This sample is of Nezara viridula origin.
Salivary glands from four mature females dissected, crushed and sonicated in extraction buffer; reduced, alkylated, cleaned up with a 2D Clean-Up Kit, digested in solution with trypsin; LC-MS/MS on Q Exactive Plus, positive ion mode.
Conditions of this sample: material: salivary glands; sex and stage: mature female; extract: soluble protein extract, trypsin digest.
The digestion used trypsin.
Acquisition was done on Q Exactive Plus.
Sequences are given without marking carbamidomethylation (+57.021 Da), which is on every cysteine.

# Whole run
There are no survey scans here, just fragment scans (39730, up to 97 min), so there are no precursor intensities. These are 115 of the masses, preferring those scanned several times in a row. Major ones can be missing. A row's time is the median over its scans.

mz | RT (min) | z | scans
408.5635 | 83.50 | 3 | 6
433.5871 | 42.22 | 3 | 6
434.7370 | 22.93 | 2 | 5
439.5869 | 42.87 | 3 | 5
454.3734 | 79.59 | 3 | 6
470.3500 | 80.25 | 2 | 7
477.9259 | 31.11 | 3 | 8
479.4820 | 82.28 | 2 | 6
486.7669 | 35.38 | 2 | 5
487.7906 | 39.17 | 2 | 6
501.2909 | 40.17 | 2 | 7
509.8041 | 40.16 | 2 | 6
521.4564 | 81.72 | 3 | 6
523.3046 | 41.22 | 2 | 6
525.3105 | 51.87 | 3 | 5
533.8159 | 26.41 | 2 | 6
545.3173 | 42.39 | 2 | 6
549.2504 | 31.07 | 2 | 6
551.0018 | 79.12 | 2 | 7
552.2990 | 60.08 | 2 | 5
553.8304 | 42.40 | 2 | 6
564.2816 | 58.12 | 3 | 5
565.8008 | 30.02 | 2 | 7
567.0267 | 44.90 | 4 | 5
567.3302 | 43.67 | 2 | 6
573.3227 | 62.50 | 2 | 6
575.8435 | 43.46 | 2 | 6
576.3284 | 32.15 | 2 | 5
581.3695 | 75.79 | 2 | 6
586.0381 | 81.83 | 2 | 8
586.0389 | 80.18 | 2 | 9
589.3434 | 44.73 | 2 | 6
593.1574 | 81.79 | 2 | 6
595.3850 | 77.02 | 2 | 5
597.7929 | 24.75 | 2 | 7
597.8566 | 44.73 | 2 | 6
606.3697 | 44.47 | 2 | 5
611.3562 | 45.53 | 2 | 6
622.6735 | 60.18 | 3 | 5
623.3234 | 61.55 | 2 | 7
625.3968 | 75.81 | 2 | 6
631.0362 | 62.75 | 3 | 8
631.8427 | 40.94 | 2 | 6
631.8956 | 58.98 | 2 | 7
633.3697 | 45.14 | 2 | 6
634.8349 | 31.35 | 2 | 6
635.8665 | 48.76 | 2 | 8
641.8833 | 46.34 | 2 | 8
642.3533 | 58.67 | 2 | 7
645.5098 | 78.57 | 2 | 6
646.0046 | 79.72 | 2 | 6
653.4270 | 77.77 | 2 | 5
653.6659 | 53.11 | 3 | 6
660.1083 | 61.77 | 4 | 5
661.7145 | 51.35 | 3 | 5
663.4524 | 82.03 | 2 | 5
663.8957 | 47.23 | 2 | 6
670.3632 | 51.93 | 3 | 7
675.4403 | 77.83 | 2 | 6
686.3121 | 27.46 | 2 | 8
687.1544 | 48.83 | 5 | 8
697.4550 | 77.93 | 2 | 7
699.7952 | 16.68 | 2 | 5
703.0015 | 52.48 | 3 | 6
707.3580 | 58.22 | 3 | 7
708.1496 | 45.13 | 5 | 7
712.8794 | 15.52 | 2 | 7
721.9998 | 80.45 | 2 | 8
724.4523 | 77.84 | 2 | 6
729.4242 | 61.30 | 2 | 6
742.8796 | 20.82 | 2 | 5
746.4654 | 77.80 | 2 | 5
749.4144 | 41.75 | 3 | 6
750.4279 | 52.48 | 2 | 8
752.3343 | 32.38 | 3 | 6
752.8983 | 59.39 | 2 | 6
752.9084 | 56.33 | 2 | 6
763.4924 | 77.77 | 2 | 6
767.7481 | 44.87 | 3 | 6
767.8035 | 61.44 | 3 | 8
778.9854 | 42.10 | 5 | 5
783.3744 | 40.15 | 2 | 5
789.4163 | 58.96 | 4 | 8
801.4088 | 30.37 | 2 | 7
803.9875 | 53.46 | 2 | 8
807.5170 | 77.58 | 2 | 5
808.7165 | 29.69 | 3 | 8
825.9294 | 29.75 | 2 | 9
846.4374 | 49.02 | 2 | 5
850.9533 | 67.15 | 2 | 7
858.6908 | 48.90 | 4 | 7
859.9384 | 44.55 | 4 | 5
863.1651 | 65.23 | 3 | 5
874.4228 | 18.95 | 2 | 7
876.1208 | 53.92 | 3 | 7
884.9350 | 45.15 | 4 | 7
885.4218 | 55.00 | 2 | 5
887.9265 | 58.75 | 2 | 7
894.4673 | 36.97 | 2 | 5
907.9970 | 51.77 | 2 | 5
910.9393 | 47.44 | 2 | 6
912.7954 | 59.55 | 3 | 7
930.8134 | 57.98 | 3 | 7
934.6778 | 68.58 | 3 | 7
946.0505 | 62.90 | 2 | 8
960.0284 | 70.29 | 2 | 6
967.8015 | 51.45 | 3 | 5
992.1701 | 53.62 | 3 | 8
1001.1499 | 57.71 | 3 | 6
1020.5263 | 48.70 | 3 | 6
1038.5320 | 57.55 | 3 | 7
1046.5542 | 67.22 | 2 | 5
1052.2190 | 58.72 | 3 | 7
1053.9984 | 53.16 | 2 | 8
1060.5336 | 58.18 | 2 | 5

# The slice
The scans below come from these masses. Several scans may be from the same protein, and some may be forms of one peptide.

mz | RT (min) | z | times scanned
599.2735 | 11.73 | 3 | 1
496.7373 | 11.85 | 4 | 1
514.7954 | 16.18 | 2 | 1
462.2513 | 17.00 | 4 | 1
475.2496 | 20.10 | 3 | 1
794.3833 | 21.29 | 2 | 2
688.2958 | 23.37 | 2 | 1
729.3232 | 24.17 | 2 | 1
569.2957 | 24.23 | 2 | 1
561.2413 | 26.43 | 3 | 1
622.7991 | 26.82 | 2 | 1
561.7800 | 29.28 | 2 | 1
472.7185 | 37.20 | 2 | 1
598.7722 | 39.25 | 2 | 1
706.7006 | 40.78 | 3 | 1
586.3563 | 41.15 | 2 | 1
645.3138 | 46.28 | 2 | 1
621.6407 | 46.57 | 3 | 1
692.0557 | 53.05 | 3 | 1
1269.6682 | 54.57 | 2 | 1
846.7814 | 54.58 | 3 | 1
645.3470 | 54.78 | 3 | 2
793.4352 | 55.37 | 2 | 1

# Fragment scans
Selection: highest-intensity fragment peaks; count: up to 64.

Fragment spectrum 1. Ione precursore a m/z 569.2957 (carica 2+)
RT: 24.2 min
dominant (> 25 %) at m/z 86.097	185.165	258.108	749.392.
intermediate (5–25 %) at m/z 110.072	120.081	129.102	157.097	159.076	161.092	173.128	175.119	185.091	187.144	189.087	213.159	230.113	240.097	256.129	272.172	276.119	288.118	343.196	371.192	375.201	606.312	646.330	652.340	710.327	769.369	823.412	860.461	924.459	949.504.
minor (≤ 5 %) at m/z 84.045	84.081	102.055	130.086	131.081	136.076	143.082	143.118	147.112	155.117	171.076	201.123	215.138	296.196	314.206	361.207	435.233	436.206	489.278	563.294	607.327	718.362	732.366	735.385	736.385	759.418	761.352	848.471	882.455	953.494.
Peptide: SPALYGISSDK
Certainty: 0.99
Other candidates: none
Explained peaks: 86.097 [L/I immonium]; 769.369 [y7]; 256.129 [b3]; 606.312 [y6]; 129.102 [y1-H2O]; 157.097 [a2]; 185.091 [b2]; 147.112 [y1]; 953.494 [y9]; 84.081 [K-NH3 immonium]; 882.455 [y8]; 136.076 [Y immonium]; 130.086 [y1-NH3]; 436.206 [y4]

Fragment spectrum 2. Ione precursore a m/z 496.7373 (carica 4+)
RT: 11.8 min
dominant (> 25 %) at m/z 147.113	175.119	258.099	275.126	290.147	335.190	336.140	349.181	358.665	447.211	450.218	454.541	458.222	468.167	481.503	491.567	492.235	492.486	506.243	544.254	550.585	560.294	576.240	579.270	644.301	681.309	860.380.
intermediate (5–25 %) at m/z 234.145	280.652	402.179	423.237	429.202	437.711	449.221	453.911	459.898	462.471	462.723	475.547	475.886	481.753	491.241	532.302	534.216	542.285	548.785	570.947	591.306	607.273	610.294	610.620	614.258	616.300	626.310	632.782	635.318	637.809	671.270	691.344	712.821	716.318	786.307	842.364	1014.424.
Peptide: HHTAIHAENLGSHEDTSK
Certainty: 0.99
Other candidates: none
Explained peaks: 275.126 [b2]; 560.294 [b5]; 349.181 [b6²⁺]; 492.235 [precursor-H2O⁴⁺]; 335.190 [y3]; 579.270 [y5]; 358.665 [y6²⁺]; 860.380 [y8]; 506.243 [b9²⁺]; 147.113 [y1]; 450.218 [y4]; 550.585 [b15³⁺]; 644.301 [y12²⁺]; 492.486 [precursor-NH3⁴⁺]; 447.211 [b4]; 544.254 [y10²⁺]; 475.886 [y13³⁺ M+1]; 234.145 [y2]; 449.221 [b8²⁺]; 716.318 [y6]; 616.300 [y17³⁺]; 475.547 [y13³⁺]; 280.652 [b5²⁺]; 462.723 [y17⁴⁺ M+1]; 542.285 [b5-H2O]; 532.302 [a5]; 423.237 [int. HTAI]; 429.202 [b4-H2O]; 712.821 [y13²⁺]; 402.179 [y7²⁺]; 842.364 [y8-H2O]; 462.471 [y17⁴⁺]

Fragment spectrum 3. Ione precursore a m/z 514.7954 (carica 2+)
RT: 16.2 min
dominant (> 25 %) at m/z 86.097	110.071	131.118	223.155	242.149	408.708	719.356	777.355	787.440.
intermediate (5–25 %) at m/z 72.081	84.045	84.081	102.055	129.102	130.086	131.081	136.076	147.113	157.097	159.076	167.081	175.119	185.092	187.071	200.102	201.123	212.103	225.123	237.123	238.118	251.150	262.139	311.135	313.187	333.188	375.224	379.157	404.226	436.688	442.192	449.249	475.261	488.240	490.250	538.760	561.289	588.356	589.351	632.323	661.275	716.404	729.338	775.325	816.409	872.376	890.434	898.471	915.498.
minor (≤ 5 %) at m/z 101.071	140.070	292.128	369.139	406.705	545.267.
Peptide: IQAQLATQR
Certainty: 0.99
Other candidates: none
Explained peaks: 86.097 [L/I immonium]; 787.440 [y7]; 242.149 [b2]; 475.261 [y4]; 716.404 [y6]; 449.249 [y8-H2O²⁺]; 225.123 [b2-NH3]; 175.119 [y1]; 313.187 [b3]; 404.226 [y3]; 84.045 [Q-NH3 immonium]; 898.471 [y8-NH3]; 915.498 [y8]; 101.071 [Q immonium]
Probable co-eluting peptide: HITMPDGTR, charge 2, m/z 514.25; its peaks: 251.150 [b2]; 333.188 [y3]; 545.267 [y5]; 777.355 [y7]; 890.434 [y8]

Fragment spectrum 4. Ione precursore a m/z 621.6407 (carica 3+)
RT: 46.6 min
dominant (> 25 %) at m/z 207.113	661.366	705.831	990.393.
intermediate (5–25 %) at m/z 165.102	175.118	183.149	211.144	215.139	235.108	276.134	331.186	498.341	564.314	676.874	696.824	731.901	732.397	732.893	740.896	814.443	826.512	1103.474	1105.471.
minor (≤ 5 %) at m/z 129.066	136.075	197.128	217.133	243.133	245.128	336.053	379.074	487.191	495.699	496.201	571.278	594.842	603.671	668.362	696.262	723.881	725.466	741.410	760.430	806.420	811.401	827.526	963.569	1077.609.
Peptide: FFHADQEDIVPFLER
Certainty: 0.90
Other candidates: none
Explained peaks: 661.366 [y5]; 990.393 [b8]; 331.186 [y5²⁺]; 1103.474 [b9]; 175.118 [y1]; 564.314 [y4]; 760.430 [y6]; 495.699 [b8²⁺]; 487.191 [b8-NH3²⁺]

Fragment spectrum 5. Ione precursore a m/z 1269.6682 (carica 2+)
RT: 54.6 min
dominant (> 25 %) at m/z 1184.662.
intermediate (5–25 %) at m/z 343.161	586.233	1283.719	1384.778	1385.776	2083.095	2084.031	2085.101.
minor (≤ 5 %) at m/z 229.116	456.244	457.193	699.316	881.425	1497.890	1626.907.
Peptide: DINLPTEEELTVPEVNVSSAILR
Certainty: 0.90
Other candidates: none
Explained peaks: 1184.662 [y11]; 343.161 [b3]; 1283.719 [y12]; 1385.776 [y13 M+1]; 1384.778 [y13]; 2083.095 [y19]; 586.233 [int. PTEEE]; 699.316 [int. PTEEEL]; 457.193 [int. PTEE]; 1626.907 [y15]; 229.116 [b2]; 456.244 [b4]

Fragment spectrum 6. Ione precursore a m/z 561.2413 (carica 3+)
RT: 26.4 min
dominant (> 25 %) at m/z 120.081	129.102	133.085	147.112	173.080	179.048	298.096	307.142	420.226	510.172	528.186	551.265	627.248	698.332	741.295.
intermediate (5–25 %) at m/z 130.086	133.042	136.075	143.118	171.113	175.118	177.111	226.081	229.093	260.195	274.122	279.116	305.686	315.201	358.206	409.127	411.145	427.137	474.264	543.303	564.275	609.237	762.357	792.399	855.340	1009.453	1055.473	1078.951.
Peptide: HCETVNNEFMLCK
Certainty: 0.99
Other candidates: none
Explained peaks: 307.142 [y2]; 528.186 [b4]; 420.226 [y3]; 551.265 [y4]; 120.081 [F immonium]; 698.332 [y5]; 510.172 [b4-H2O]; 147.112 [y1]; 627.248 [b5]; 298.096 [b2]; 741.295 [b6]; 129.102 [y1-H2O]; 609.237 [b5-H2O]; 130.086 [y1-NH3]; 427.137 [b3]; 133.042 [C(cam) immonium]; 855.340 [b7]; 229.093 [int. NN]; 409.127 [b3-H2O]; 279.116 [int. FM]; 274.122 [int. LC]

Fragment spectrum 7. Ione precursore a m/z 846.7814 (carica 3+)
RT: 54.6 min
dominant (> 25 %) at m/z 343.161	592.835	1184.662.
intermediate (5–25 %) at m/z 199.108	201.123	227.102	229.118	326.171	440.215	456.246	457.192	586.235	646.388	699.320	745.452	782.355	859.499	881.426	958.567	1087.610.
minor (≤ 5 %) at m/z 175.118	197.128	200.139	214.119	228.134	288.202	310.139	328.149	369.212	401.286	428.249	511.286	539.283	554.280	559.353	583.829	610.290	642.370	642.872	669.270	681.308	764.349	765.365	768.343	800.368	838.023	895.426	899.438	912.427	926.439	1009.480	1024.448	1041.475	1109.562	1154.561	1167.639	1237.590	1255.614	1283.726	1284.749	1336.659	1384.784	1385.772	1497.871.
The same neutral mass as scan 5, at another charge and at about the same time. Recurring here: scan 5's b2, b3, b4, y11, y12 and y13.
Peptide: DINLPTEEELTVPEVNVSSAILR
Certainty: 0.99
Other candidates: none
Explained peaks: 1184.662 [y11]; 343.161 [b3]; 592.835 [y11²⁺]; 201.123 [a2]; 646.388 [y6]; 859.499 [y8]; 227.102 [int. PE]; 958.567 [y9]; 229.118 [b2]; 586.235 [int. PTEEE]; 456.246 [b4]; 699.320 [int. PTEEEL]; 326.171 [int. VPE]; 745.452 [y7]; 457.192 [int. PTEE]; 199.108 [int. PT]; 1087.610 [y10]; 440.215 [int. PEVN]; 1237.590 [b11-H2O]; 1041.475 [b9]; 559.353 [y5]; 200.139 [int. IN-CO]; 539.283 [int. PEVNV]; 1283.726 [y12]; 1167.639 [y11-NH3]; 1336.659 [b12-H2O]; 1384.784 [y13]; 428.249 [a4]; 328.149 [int. PTE]; 175.118 [y1]; 228.134 [int. IN]; 288.202 [y2]; 1154.561 [b10]; 642.872 [y12²⁺ M+1]; 1024.448 [b9-NH3]; 583.829 [y11-H2O²⁺]; 642.370 [y12²⁺]; 912.427 [b8]; 1255.614 [b11]; 765.365 [b7-H2O]; 214.119 [int. VN]; 310.139 [int. PTE-H2O]; 197.128 [int. VP]; 401.286 [y3]; 1497.871 [y14]

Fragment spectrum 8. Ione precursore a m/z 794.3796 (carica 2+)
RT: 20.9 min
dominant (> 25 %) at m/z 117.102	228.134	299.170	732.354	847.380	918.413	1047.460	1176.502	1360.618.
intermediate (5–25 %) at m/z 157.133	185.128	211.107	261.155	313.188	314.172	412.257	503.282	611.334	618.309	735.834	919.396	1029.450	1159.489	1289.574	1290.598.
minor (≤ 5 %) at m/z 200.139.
Peptide: unknown

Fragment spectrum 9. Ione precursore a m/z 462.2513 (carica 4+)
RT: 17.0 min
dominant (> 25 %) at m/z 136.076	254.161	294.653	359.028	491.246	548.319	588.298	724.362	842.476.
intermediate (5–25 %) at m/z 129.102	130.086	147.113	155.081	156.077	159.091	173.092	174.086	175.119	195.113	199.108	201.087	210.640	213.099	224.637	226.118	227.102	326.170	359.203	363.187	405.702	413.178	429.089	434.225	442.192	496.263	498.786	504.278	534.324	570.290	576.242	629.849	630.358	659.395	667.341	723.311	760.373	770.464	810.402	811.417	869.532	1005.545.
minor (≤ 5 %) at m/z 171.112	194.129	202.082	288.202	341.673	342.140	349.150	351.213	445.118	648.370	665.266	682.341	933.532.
Peptide: PRPPPPKPEVYPGASEK
Certainty: 0.99
Other candidates: none
Explained peaks: 136.076 [Y immonium]; 588.298 [y6]; 254.161 [b2]; 294.653 [y6²⁺]; 548.319 [b10²⁺]; 491.246 [y5]; 173.092 [y3-H2O²⁺]; 227.102 [int. PE]; 326.170 [int. PEV]; 629.849 [b11²⁺]; 129.102 [y1-H2O]; 498.786 [b9²⁺]; 155.081 [int. PG]; 147.113 [y1]; 363.187 [y3]; 770.464 [b7]; 434.225 [y4]; 199.108 [int. PE-CO]; 570.290 [y6-H2O]; 442.192 [int. PGASE]; 226.118 [int. PGA]; 224.637 [b4²⁺]; 130.086 [y1-NH3]; 195.113 [int. PP]; 351.213 [b3]; 648.370 [int. PPKPEV]

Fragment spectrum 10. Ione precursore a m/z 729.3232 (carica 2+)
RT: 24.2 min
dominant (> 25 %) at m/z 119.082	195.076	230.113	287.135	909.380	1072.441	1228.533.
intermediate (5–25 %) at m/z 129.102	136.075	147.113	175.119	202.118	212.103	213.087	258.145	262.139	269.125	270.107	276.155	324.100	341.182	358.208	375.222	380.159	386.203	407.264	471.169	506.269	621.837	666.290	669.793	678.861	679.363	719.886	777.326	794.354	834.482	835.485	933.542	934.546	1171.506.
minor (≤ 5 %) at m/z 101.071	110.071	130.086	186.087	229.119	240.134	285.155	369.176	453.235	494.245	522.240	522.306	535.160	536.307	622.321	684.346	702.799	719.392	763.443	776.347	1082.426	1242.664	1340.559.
Peptide: TQGVYDQCMLDK
Certainty: 0.99
Other candidates: none
Explained peaks: 1228.533 [y10]; 1072.441 [y8]; 230.113 [b2]; 287.135 [b3]; 909.380 [y7]; 358.208 [a4]; 794.354 [y6]; 262.139 [y2]; 1171.506 [y9]; 666.290 [y5]; 147.113 [y1]; 375.222 [y3]; 136.075 [Y immonium]; 386.203 [b4]; 129.102 [y1-H2O]; 212.103 [b2-H2O]; 777.326 [y6-NH3]; 669.793 [y11-H2O²⁺]; 202.118 [a2]; 270.107 [b3-NH3]; 213.087 [b2-NH3]; 269.125 [b3-H2O]; 369.176 [b4-NH3]; 130.086 [y1-NH3]; 101.071 [Q immonium]; 285.155 [int. QGV]; 186.087 [int. QG]; 776.347 [y6-H2O]; 535.160 [int. DQCM]; 229.119 [int. LD]
Probable co-eluting peptide: VNGGGHVAQIYAIR, charge 2, m/z 727.90; its peaks: 175.119 [y1]; 522.240 [b6]; 522.306 [y4]; 763.443 [y6]; 834.482 [y7]

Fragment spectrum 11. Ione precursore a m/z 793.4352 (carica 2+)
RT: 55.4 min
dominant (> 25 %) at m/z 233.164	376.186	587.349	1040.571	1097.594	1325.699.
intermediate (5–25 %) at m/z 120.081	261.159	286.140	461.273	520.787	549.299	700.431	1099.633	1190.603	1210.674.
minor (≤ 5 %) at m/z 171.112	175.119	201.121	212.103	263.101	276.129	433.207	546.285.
Peptide: LFDLGPNEIGELIR
Certainty: 0.99
Other candidates: none
Explained peaks: 1097.594 [y10]; 376.186 [b3]; 1040.571 [y9]; 1325.699 [y12]; 587.349 [y5]; 233.164 [a2]; 120.081 [F immonium]; 261.159 [b2]; 700.431 [y6]; 1210.674 [y11]; 520.787 [y9²⁺]; 549.299 [y10²⁺]; 286.140 [int. DLG]; 546.285 [b5]; 171.112 [int. LG]; 263.101 [int. FD]; 175.119 [y1]; 433.207 [int. FDLG]; 212.103 [int. PN]

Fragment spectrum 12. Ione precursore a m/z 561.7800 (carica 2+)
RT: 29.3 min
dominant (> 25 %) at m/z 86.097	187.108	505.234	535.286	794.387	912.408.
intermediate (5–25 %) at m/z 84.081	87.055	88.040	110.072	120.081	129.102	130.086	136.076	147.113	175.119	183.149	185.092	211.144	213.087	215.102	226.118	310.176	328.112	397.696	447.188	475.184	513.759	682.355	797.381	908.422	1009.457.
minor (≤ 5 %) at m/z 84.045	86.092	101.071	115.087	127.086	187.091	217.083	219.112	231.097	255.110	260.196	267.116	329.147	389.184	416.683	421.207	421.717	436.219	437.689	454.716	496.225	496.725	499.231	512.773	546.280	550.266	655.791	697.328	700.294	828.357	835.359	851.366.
Peptide: LPDDFPQYK
Certainty: 0.90
Other candidates: none
Explained peaks: 505.234 [y8²⁺]; 86.097 [L/I immonium]; 912.408 [y7]; 535.286 [y4]; 147.113 [y1]; 682.355 [y5]; 1009.457 [y8]; 129.102 [y1-H2O]; 797.381 [y6]; 136.076 [Y immonium]; 213.087 [int. PD]; 84.081 [K-NH3 immonium]; 183.149 [a2]; 328.112 [int. PDD]; 310.176 [y2]; 226.118 [int. PQ]; 475.184 [int. PDDF]; 130.086 [y1-NH3]; 185.092 [int. PD-CO]; 120.081 [F immonium]; 211.144 [b2]; 88.040 [D immonium]; 496.725 [y8-NH3²⁺]; 389.184 [int. PQY]; 101.071 [Q immonium]; 421.207 [y3-NH3]; 84.045 [Q-NH3 immonium]; 700.294 [int. PDDFPQ]; 496.225 [y8-H2O²⁺]

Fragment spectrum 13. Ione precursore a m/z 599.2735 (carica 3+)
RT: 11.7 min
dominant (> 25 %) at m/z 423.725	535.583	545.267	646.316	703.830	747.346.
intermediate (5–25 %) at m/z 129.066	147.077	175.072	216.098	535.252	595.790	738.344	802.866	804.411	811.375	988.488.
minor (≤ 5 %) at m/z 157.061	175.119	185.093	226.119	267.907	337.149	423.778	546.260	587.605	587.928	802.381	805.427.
Peptide: SSQSDTTGADERPTTSR
Certainty: 0.99
Other candidates: none
Explained peaks: 747.346 [y14²⁺]; 423.725 [y7²⁺]; 646.316 [y12²⁺]; 545.267 [y10²⁺]; 703.830 [y13²⁺]; 595.790 [y11²⁺]; 802.866 [y15-NH3²⁺]; 147.077 [a2]; 811.375 [y15²⁺]; 175.072 [b2]; 129.066 [int. GA]; 738.344 [y14-H2O²⁺]; 216.098 [int. SQ]; 175.119 [y1]; 157.061 [b2-H2O]

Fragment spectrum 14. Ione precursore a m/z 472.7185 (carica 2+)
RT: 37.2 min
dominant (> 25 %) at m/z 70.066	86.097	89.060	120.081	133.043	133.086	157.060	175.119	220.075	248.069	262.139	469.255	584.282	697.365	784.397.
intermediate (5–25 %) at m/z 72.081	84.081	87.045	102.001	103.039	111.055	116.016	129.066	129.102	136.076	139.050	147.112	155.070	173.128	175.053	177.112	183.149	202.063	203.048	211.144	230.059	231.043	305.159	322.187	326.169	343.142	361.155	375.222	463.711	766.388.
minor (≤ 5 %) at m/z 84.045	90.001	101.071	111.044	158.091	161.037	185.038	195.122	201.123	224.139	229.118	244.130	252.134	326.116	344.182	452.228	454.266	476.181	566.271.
Peptide: CSLDFFR
Certainty: 0.99
Other candidates: none
Explained peaks: 584.282 [y4]; 697.365 [y5]; 86.097 [L/I immonium]; 133.043 [a1]; 469.255 [y3]; 220.075 [a2]; 784.397 [y6]; 248.069 [b2]; 175.119 [y1]; 120.081 [F immonium]; 322.187 [y2]; 230.059 [b2-H2O]; 343.142 [b3-H2O]; 463.711 [precursor-H2O²⁺]; 305.159 [y2-NH3]; 361.155 [b3]; 173.128 [int. SL-CO]; 766.388 [y6-H2O]; 229.118 [int. LD]; 201.123 [int. SL]; 158.091 [y1-NH3]; 476.181 [b4]; 452.228 [y3-NH3]; 566.271 [y4-H2O]

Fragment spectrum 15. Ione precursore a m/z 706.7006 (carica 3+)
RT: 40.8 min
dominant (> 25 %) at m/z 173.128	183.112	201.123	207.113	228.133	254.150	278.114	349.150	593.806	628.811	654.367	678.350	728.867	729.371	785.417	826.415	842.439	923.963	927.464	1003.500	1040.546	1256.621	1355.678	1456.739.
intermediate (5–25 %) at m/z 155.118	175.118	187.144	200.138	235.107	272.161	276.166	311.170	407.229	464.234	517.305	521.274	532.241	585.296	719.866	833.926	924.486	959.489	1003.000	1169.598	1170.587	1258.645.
Peptide: LSAYNLTVSELTGDHQLTR
Certainty: 0.99
Other candidates: none
Explained peaks: 1256.621 [y11]; 927.464 [y8]; 729.371 [y13²⁺ M+1]; 728.867 [y13²⁺]; 628.811 [y11²⁺]; 254.150 [b3-H2O]; 201.123 [b2]; 826.415 [y7]; 785.417 [y14²⁺]; 173.128 [a2]; 842.439 [y15²⁺]; 654.367 [y5]; 183.112 [b2-H2O]; 678.350 [y12²⁺]; 923.963 [y16²⁺]; 207.113 [int. AY-CO]; 1456.739 [y13]; 1040.546 [y9]; 278.114 [int. YN]; 1355.678 [y12]; 228.133 [int. NL]; 349.150 [int. AYN]; 1003.500 [y18²⁺ M+1]; 235.107 [int. AY]; 1003.000 [y18²⁺]; 833.926 [y15-NH3²⁺]; 719.866 [y13-H2O²⁺]; 532.241 [b5-NH3]; 959.489 [y17²⁺]; 276.166 [y2]; 1169.598 [y10]; 175.118 [y1]; 200.138 [int. NL-CO]; 464.234 [y8²⁺]; 585.296 [y10²⁺]; 517.305 [y4]; 272.161 [b3]

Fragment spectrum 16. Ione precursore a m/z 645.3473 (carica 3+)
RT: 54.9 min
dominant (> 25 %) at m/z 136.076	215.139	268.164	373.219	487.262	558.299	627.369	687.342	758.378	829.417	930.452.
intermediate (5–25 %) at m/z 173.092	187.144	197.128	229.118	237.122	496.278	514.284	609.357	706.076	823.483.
Peptide: LTAIDLLTYTAAEANPTR
Certainty: 0.99
Other candidates: none
Explained peaks: 758.378 [y7]; 687.342 [y6]; 558.299 [y5]; 136.076 [Y immonium]; 829.417 [y8]; 487.262 [y4]; 215.139 [b2]; 373.219 [y3]; 268.164 [b3-H2O]; 627.369 [b6]; 496.278 [b5-H2O]; 609.357 [b6-H2O]; 823.483 [b8-H2O]; 187.144 [a2]; 514.284 [b5]; 229.118 [int. ID]; 173.092 [int. TA]; 197.128 [b2-H2O]

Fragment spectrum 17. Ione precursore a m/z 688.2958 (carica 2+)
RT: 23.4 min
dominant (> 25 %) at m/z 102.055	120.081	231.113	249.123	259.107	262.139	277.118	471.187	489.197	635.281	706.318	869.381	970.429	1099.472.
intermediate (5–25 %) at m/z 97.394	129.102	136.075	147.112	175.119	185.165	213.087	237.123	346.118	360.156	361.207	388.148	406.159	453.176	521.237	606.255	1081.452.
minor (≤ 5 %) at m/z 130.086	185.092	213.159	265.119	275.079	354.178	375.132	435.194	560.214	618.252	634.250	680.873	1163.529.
Peptide: EFETYANCVDK
Certainty: 0.99
Other candidates: none
Explained peaks: 706.318 [y6]; 249.123 [a2]; 869.381 [y7]; 970.429 [y8]; 259.107 [b2-H2O]; 1099.472 [y9]; 635.281 [y5]; 102.055 [a1]; 120.081 [F immonium]; 262.139 [y2]; 489.197 [b4-H2O]; 277.118 [b2]; 521.237 [y4]; 136.075 [Y immonium]; 388.148 [b3-H2O]; 237.123 [int. TY-CO]; 361.207 [y3]; 147.112 [y1]; 129.102 [y1-H2O]; 346.118 [int. ANC]; 1081.452 [y9-H2O]; 406.159 [b3]; 618.252 [y5-NH3]; 435.194 [y7²⁺]; 130.086 [y1-NH3]; 275.079 [int. NC]; 265.119 [int. TY]; 375.132 [int. CVD]

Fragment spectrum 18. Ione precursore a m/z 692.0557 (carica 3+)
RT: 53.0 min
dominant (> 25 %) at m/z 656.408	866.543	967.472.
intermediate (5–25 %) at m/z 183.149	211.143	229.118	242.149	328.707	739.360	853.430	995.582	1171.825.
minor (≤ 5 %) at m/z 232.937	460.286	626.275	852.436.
Peptide: NPPSTELLDLQPLPVTALR
Certainty: 0.90
Other candidates: none
Explained peaks: 866.543 [y8]; 656.408 [y6]; 967.472 [b9]; 739.360 [b7]; 183.149 [int. PL-CO]; 328.707 [y6²⁺]; 229.118 [int. LD]; 211.143 [int. PL]; 242.149 [int. LQ]; 852.436 [b8]; 460.286 [y4]; 626.275 [b6]

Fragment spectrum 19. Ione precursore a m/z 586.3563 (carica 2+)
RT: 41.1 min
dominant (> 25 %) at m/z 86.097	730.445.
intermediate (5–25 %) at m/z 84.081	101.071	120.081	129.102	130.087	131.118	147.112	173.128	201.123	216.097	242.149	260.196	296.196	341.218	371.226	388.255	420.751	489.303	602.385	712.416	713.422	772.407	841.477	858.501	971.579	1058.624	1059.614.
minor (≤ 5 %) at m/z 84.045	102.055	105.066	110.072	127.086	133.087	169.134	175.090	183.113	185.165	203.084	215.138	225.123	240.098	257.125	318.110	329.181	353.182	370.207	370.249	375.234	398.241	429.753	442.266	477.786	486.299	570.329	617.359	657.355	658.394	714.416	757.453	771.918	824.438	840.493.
Peptide: LSLQQLTQLK
Certainty: 0.99
Other candidates: none
Explained peaks: 86.097 [L/I immonium]; 730.445 [y6]; 858.501 [y7]; 489.303 [y4]; 201.123 [b2]; 173.128 [a2]; 971.579 [y8]; 242.149 [int. LQ]; 1058.624 [y9]; 602.385 [y5]; 296.196 [b3-H2O]; 841.477 [y7-NH3]; 147.112 [y1]; 101.071 [Q immonium]; 420.751 [y7-H2O²⁺]; 260.196 [y2]; 713.422 [y6-NH3]; 388.255 [y3]; 84.081 [K-NH3 immonium]; 129.102 [y1-H2O]; 130.087 [y1-NH3]; 371.226 [y3-NH3]; 84.045 [Q-NH3 immonium]; 840.493 [y7-H2O]; 429.753 [y7²⁺]; 370.207 [int. LQQ]; 257.125 [int. QQ]; 486.299 [y8²⁺]; 329.181 [int. SLQ]; 183.113 [b2-H2O]; 215.138 [int. LT]; 477.786 [y8-NH3²⁺]; 570.329 [b5]; 442.266 [b4]

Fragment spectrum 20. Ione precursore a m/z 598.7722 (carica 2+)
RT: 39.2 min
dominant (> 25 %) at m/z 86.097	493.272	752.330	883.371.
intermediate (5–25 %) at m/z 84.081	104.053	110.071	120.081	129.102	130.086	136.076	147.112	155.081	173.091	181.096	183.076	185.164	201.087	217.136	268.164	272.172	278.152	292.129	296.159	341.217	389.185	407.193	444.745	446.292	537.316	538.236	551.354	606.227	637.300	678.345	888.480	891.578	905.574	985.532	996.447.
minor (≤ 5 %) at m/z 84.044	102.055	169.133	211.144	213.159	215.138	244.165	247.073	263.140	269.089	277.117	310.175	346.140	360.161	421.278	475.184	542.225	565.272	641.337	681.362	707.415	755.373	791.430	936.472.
Peptide: EAIMDVMEMK
Certainty: 0.99
Other candidates: none
Explained peaks: 86.097 [L/I immonium]; 883.371 [y7]; 752.330 [y6]; 201.087 [b2]; 129.102 [y1-H2O]; 147.112 [y1]; 104.053 [M immonium]; 173.091 [a2]; 996.447 [y8]; 538.236 [y4]; 278.152 [y2]; 296.159 [b3-H2O]; 637.300 [y5]; 84.081 [K-NH3 immonium]; 183.076 [b2-H2O]; 130.086 [y1-NH3]; 389.185 [y3-H2O]; 407.193 [y3]; 542.225 [b5-H2O]; 346.140 [int. MDV]; 475.184 [int. DVME]; 102.055 [a1]; 247.073 [int. MD]; 84.044 [E-H2O immonium]
Probable co-eluting peptide: IVPPILMETGK, charge 2, m/z 599.35; its peaks: 213.159 [b2]; 678.345 [y6]; 791.430 [y7]; 888.480 [y8]; 985.532 [y9]

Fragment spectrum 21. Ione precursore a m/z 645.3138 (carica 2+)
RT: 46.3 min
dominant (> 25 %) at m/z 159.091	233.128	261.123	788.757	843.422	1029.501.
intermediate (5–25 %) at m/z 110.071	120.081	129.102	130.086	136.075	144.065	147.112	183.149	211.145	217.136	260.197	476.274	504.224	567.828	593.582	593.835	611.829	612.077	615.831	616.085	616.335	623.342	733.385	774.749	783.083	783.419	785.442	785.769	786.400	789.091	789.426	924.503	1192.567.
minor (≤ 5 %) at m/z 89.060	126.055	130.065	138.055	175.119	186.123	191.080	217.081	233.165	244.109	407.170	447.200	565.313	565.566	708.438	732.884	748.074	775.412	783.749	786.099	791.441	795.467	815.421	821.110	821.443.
Peptide: PYWGYFSELK
Certainty: 0.99
Other candidates: none
Explained peaks: 233.128 [a2]; 1029.501 [y8]; 261.123 [b2]; 843.422 [y7]; 159.091 [W immonium]; 1192.567 [y9]; 136.075 [Y immonium]; 129.102 [y1-H2O]; 147.112 [y1]; 623.342 [y5]; 260.197 [y2]; 476.274 [y4]; 120.081 [F immonium]; 786.400 [y6]; 504.224 [b4]; 130.086 [y1-NH3]; 407.170 [int. YWG]; 447.200 [b3]; 244.109 [int. WG]; 217.081 [int. SE]

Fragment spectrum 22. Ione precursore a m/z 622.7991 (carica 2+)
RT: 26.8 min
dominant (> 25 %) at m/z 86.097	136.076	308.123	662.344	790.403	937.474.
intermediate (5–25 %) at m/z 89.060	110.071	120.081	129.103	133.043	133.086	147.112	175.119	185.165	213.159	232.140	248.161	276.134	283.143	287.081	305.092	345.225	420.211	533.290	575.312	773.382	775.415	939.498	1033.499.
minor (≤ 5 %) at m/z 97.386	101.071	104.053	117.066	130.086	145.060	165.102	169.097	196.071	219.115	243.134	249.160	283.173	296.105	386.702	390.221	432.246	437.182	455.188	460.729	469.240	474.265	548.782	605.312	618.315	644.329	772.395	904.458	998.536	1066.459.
Peptide: SGYFQSTELGR
Certainty: 0.99
Other candidates: none
Explained peaks: 136.076 [Y immonium]; 662.344 [y6]; 790.403 [y7]; 308.123 [b3]; 937.474 [y8]; 86.097 [L/I immonium]; 120.081 [F immonium]; 575.312 [y5]; 276.134 [int. FQ]; 773.382 [y7-NH3]; 232.140 [y2]; 175.119 [y1]; 345.225 [y3]; 644.329 [y6-H2O]; 145.060 [b2]; 460.729 [y8-NH3²⁺]; 772.395 [y7-H2O]; 101.071 [Q immonium]; 469.240 [y8²⁺]; 243.134 [int. EL]; 437.182 [b4-H2O]; 386.702 [y7-H2O²⁺]; 455.188 [b4]; 474.265 [y4]; 117.066 [a2]

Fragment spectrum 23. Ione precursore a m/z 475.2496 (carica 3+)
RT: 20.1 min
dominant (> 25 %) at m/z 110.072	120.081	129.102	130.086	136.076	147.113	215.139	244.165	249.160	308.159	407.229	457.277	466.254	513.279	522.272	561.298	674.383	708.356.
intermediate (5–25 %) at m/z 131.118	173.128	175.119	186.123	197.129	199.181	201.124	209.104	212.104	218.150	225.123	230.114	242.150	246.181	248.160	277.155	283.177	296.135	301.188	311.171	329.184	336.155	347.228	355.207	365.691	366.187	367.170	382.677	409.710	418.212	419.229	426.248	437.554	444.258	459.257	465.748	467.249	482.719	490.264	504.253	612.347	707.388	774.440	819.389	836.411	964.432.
Peptide: LHDHFNAEIVTK
Certainty: 0.99
Other candidates: none
Explained peaks: 129.102 [y1-H2O]; 147.113 [y1]; 120.081 [F immonium]; 110.072 [H immonium]; 130.086 [y1-NH3]; 248.160 [y2]; 347.228 [y3]; 482.719 [b8²⁺]; 437.554 [y11³⁺]; 382.677 [b6²⁺]; 774.440 [y7]; 964.432 [b8]

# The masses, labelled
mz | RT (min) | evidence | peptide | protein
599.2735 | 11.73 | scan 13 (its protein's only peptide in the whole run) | SSQSDTTGADERPTTSR | AN1-type domain-containing protein (A0A9P0ECB8) (rests on one peptide)
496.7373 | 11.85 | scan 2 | HHTAIHAENLGSHEDTSK | U5 small nuclear ribonucleoprotein 200 kDa helicase (A0A9P0MQI2)
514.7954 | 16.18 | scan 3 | IQAQLATQR | Prefoldin subunit 5 (A0A9P0HU30)
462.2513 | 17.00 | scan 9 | PRPPPPKPEVYPGASEK | NADH dehydrogenase [ubiquinone] 1 alpha subcomplex subunit 8 (A0A9P0HGL6)
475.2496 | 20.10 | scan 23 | LHDHFNAEIVTK | U5 small nuclear ribonucleoprotein 200 kDa helicase (A0A9P0MQI2)
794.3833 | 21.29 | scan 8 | unassigned | -
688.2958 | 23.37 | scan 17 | EFETYANCVDK | NADH dehydrogenase [ubiquinone] 1 alpha subcomplex subunit 8 (A0A9P0HGL6)
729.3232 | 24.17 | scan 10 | TQGVYDQCMLDK | NADH dehydrogenase [ubiquinone] 1 alpha subcomplex subunit 8 (A0A9P0HGL6)
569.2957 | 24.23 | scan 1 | SPALYGISSDK | U5 small nuclear ribonucleoprotein 200 kDa helicase (A0A9P0MQI2)
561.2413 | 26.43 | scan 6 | HCETVNNEFMLCK | NADH dehydrogenase [ubiquinone] 1 alpha subcomplex subunit 8 (A0A9P0HGL6)
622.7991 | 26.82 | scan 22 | SGYFQSTELGR | U5 small nuclear ribonucleoprotein 200 kDa helicase (A0A9P0MQI2)
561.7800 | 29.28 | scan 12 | LPDDFPQYK | NADH dehydrogenase [ubiquinone] 1 alpha subcomplex subunit 8 (A0A9P0HGL6)
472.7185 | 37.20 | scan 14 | CSLDFFR | NADH dehydrogenase [ubiquinone] 1 alpha subcomplex subunit 8 (A0A9P0HGL6)
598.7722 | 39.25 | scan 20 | EAIMDVMEMK | Prefoldin subunit 5 (A0A9P0HU30)
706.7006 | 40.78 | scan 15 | LSAYNLTVSELTGDHQLTR | U5 small nuclear ribonucleoprotein 200 kDa helicase (A0A9P0MQI2)
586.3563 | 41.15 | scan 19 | LSLQQLTQLK | Prefoldin subunit 5 (A0A9P0HU30)
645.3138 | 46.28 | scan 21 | PYWGYFSELK | NADH dehydrogenase [ubiquinone] 1 alpha subcomplex subunit 8 (A0A9P0HGL6)
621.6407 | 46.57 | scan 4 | FFHADQEDIVPFLER | U5 small nuclear ribonucleoprotein 200 kDa helicase (A0A9P0MQI2)
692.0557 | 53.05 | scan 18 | NPPSTELLDLQPLPVTALR | U5 small nuclear ribonucleoprotein 200 kDa helicase (A0A9P0MQI2)
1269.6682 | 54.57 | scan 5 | DINLPTEEELTVPEVNVSSAILR | NADH dehydrogenase [ubiquinone] 1 alpha subcomplex subunit 8 (A0A9P0HGL6)
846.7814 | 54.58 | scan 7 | DINLPTEEELTVPEVNVSSAILR | NADH dehydrogenase [ubiquinone] 1 alpha subcomplex subunit 8 (A0A9P0HGL6)
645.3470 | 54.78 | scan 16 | LTAIDLLTYTAAEANPTR | U5 small nuclear ribonucleoprotein 200 kDa helicase (A0A9P0MQI2)
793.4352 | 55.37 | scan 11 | LFDLGPNEIGELIR | U5 small nuclear ribonucleoprotein 200 kDa helicase (A0A9P0MQI2)

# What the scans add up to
- Scans 1, 2, 4, 11, 15, 16, 18, 22 and 23: 9 peptides of U5 small nuclear ribonucleoprotein 200 kDa helicase (NEZAVI_LOCUS8789, A0A9P0MQI2). These scans cover residues 238-255, 555-573, 928-938, 972-982, 1149-1162, 1291-1309, 1567-1599 and 1728-1739 of its 2136 residues.
- Scans 3, 19 and 20: 3 peptides of Prefoldin subunit 5 (NEZAVI_LOCUS15344, A0A9P0HU30). These scans cover residues 17-26 and 136-154 of its 163 residues.
- Scans 5, 6, 7, 9, 10, 12, 14, 17 and 21: 8 peptides of NADH dehydrogenase [ubiquinone] 1 alpha subcomplex subunit 8 (NEZAVI_LOCUS10602, A0A9P0HGL6). These scans cover residues 6-28, 37-49, 69-75, 84-94, 107-118, 124-133 and 140-165 of its 175 residues.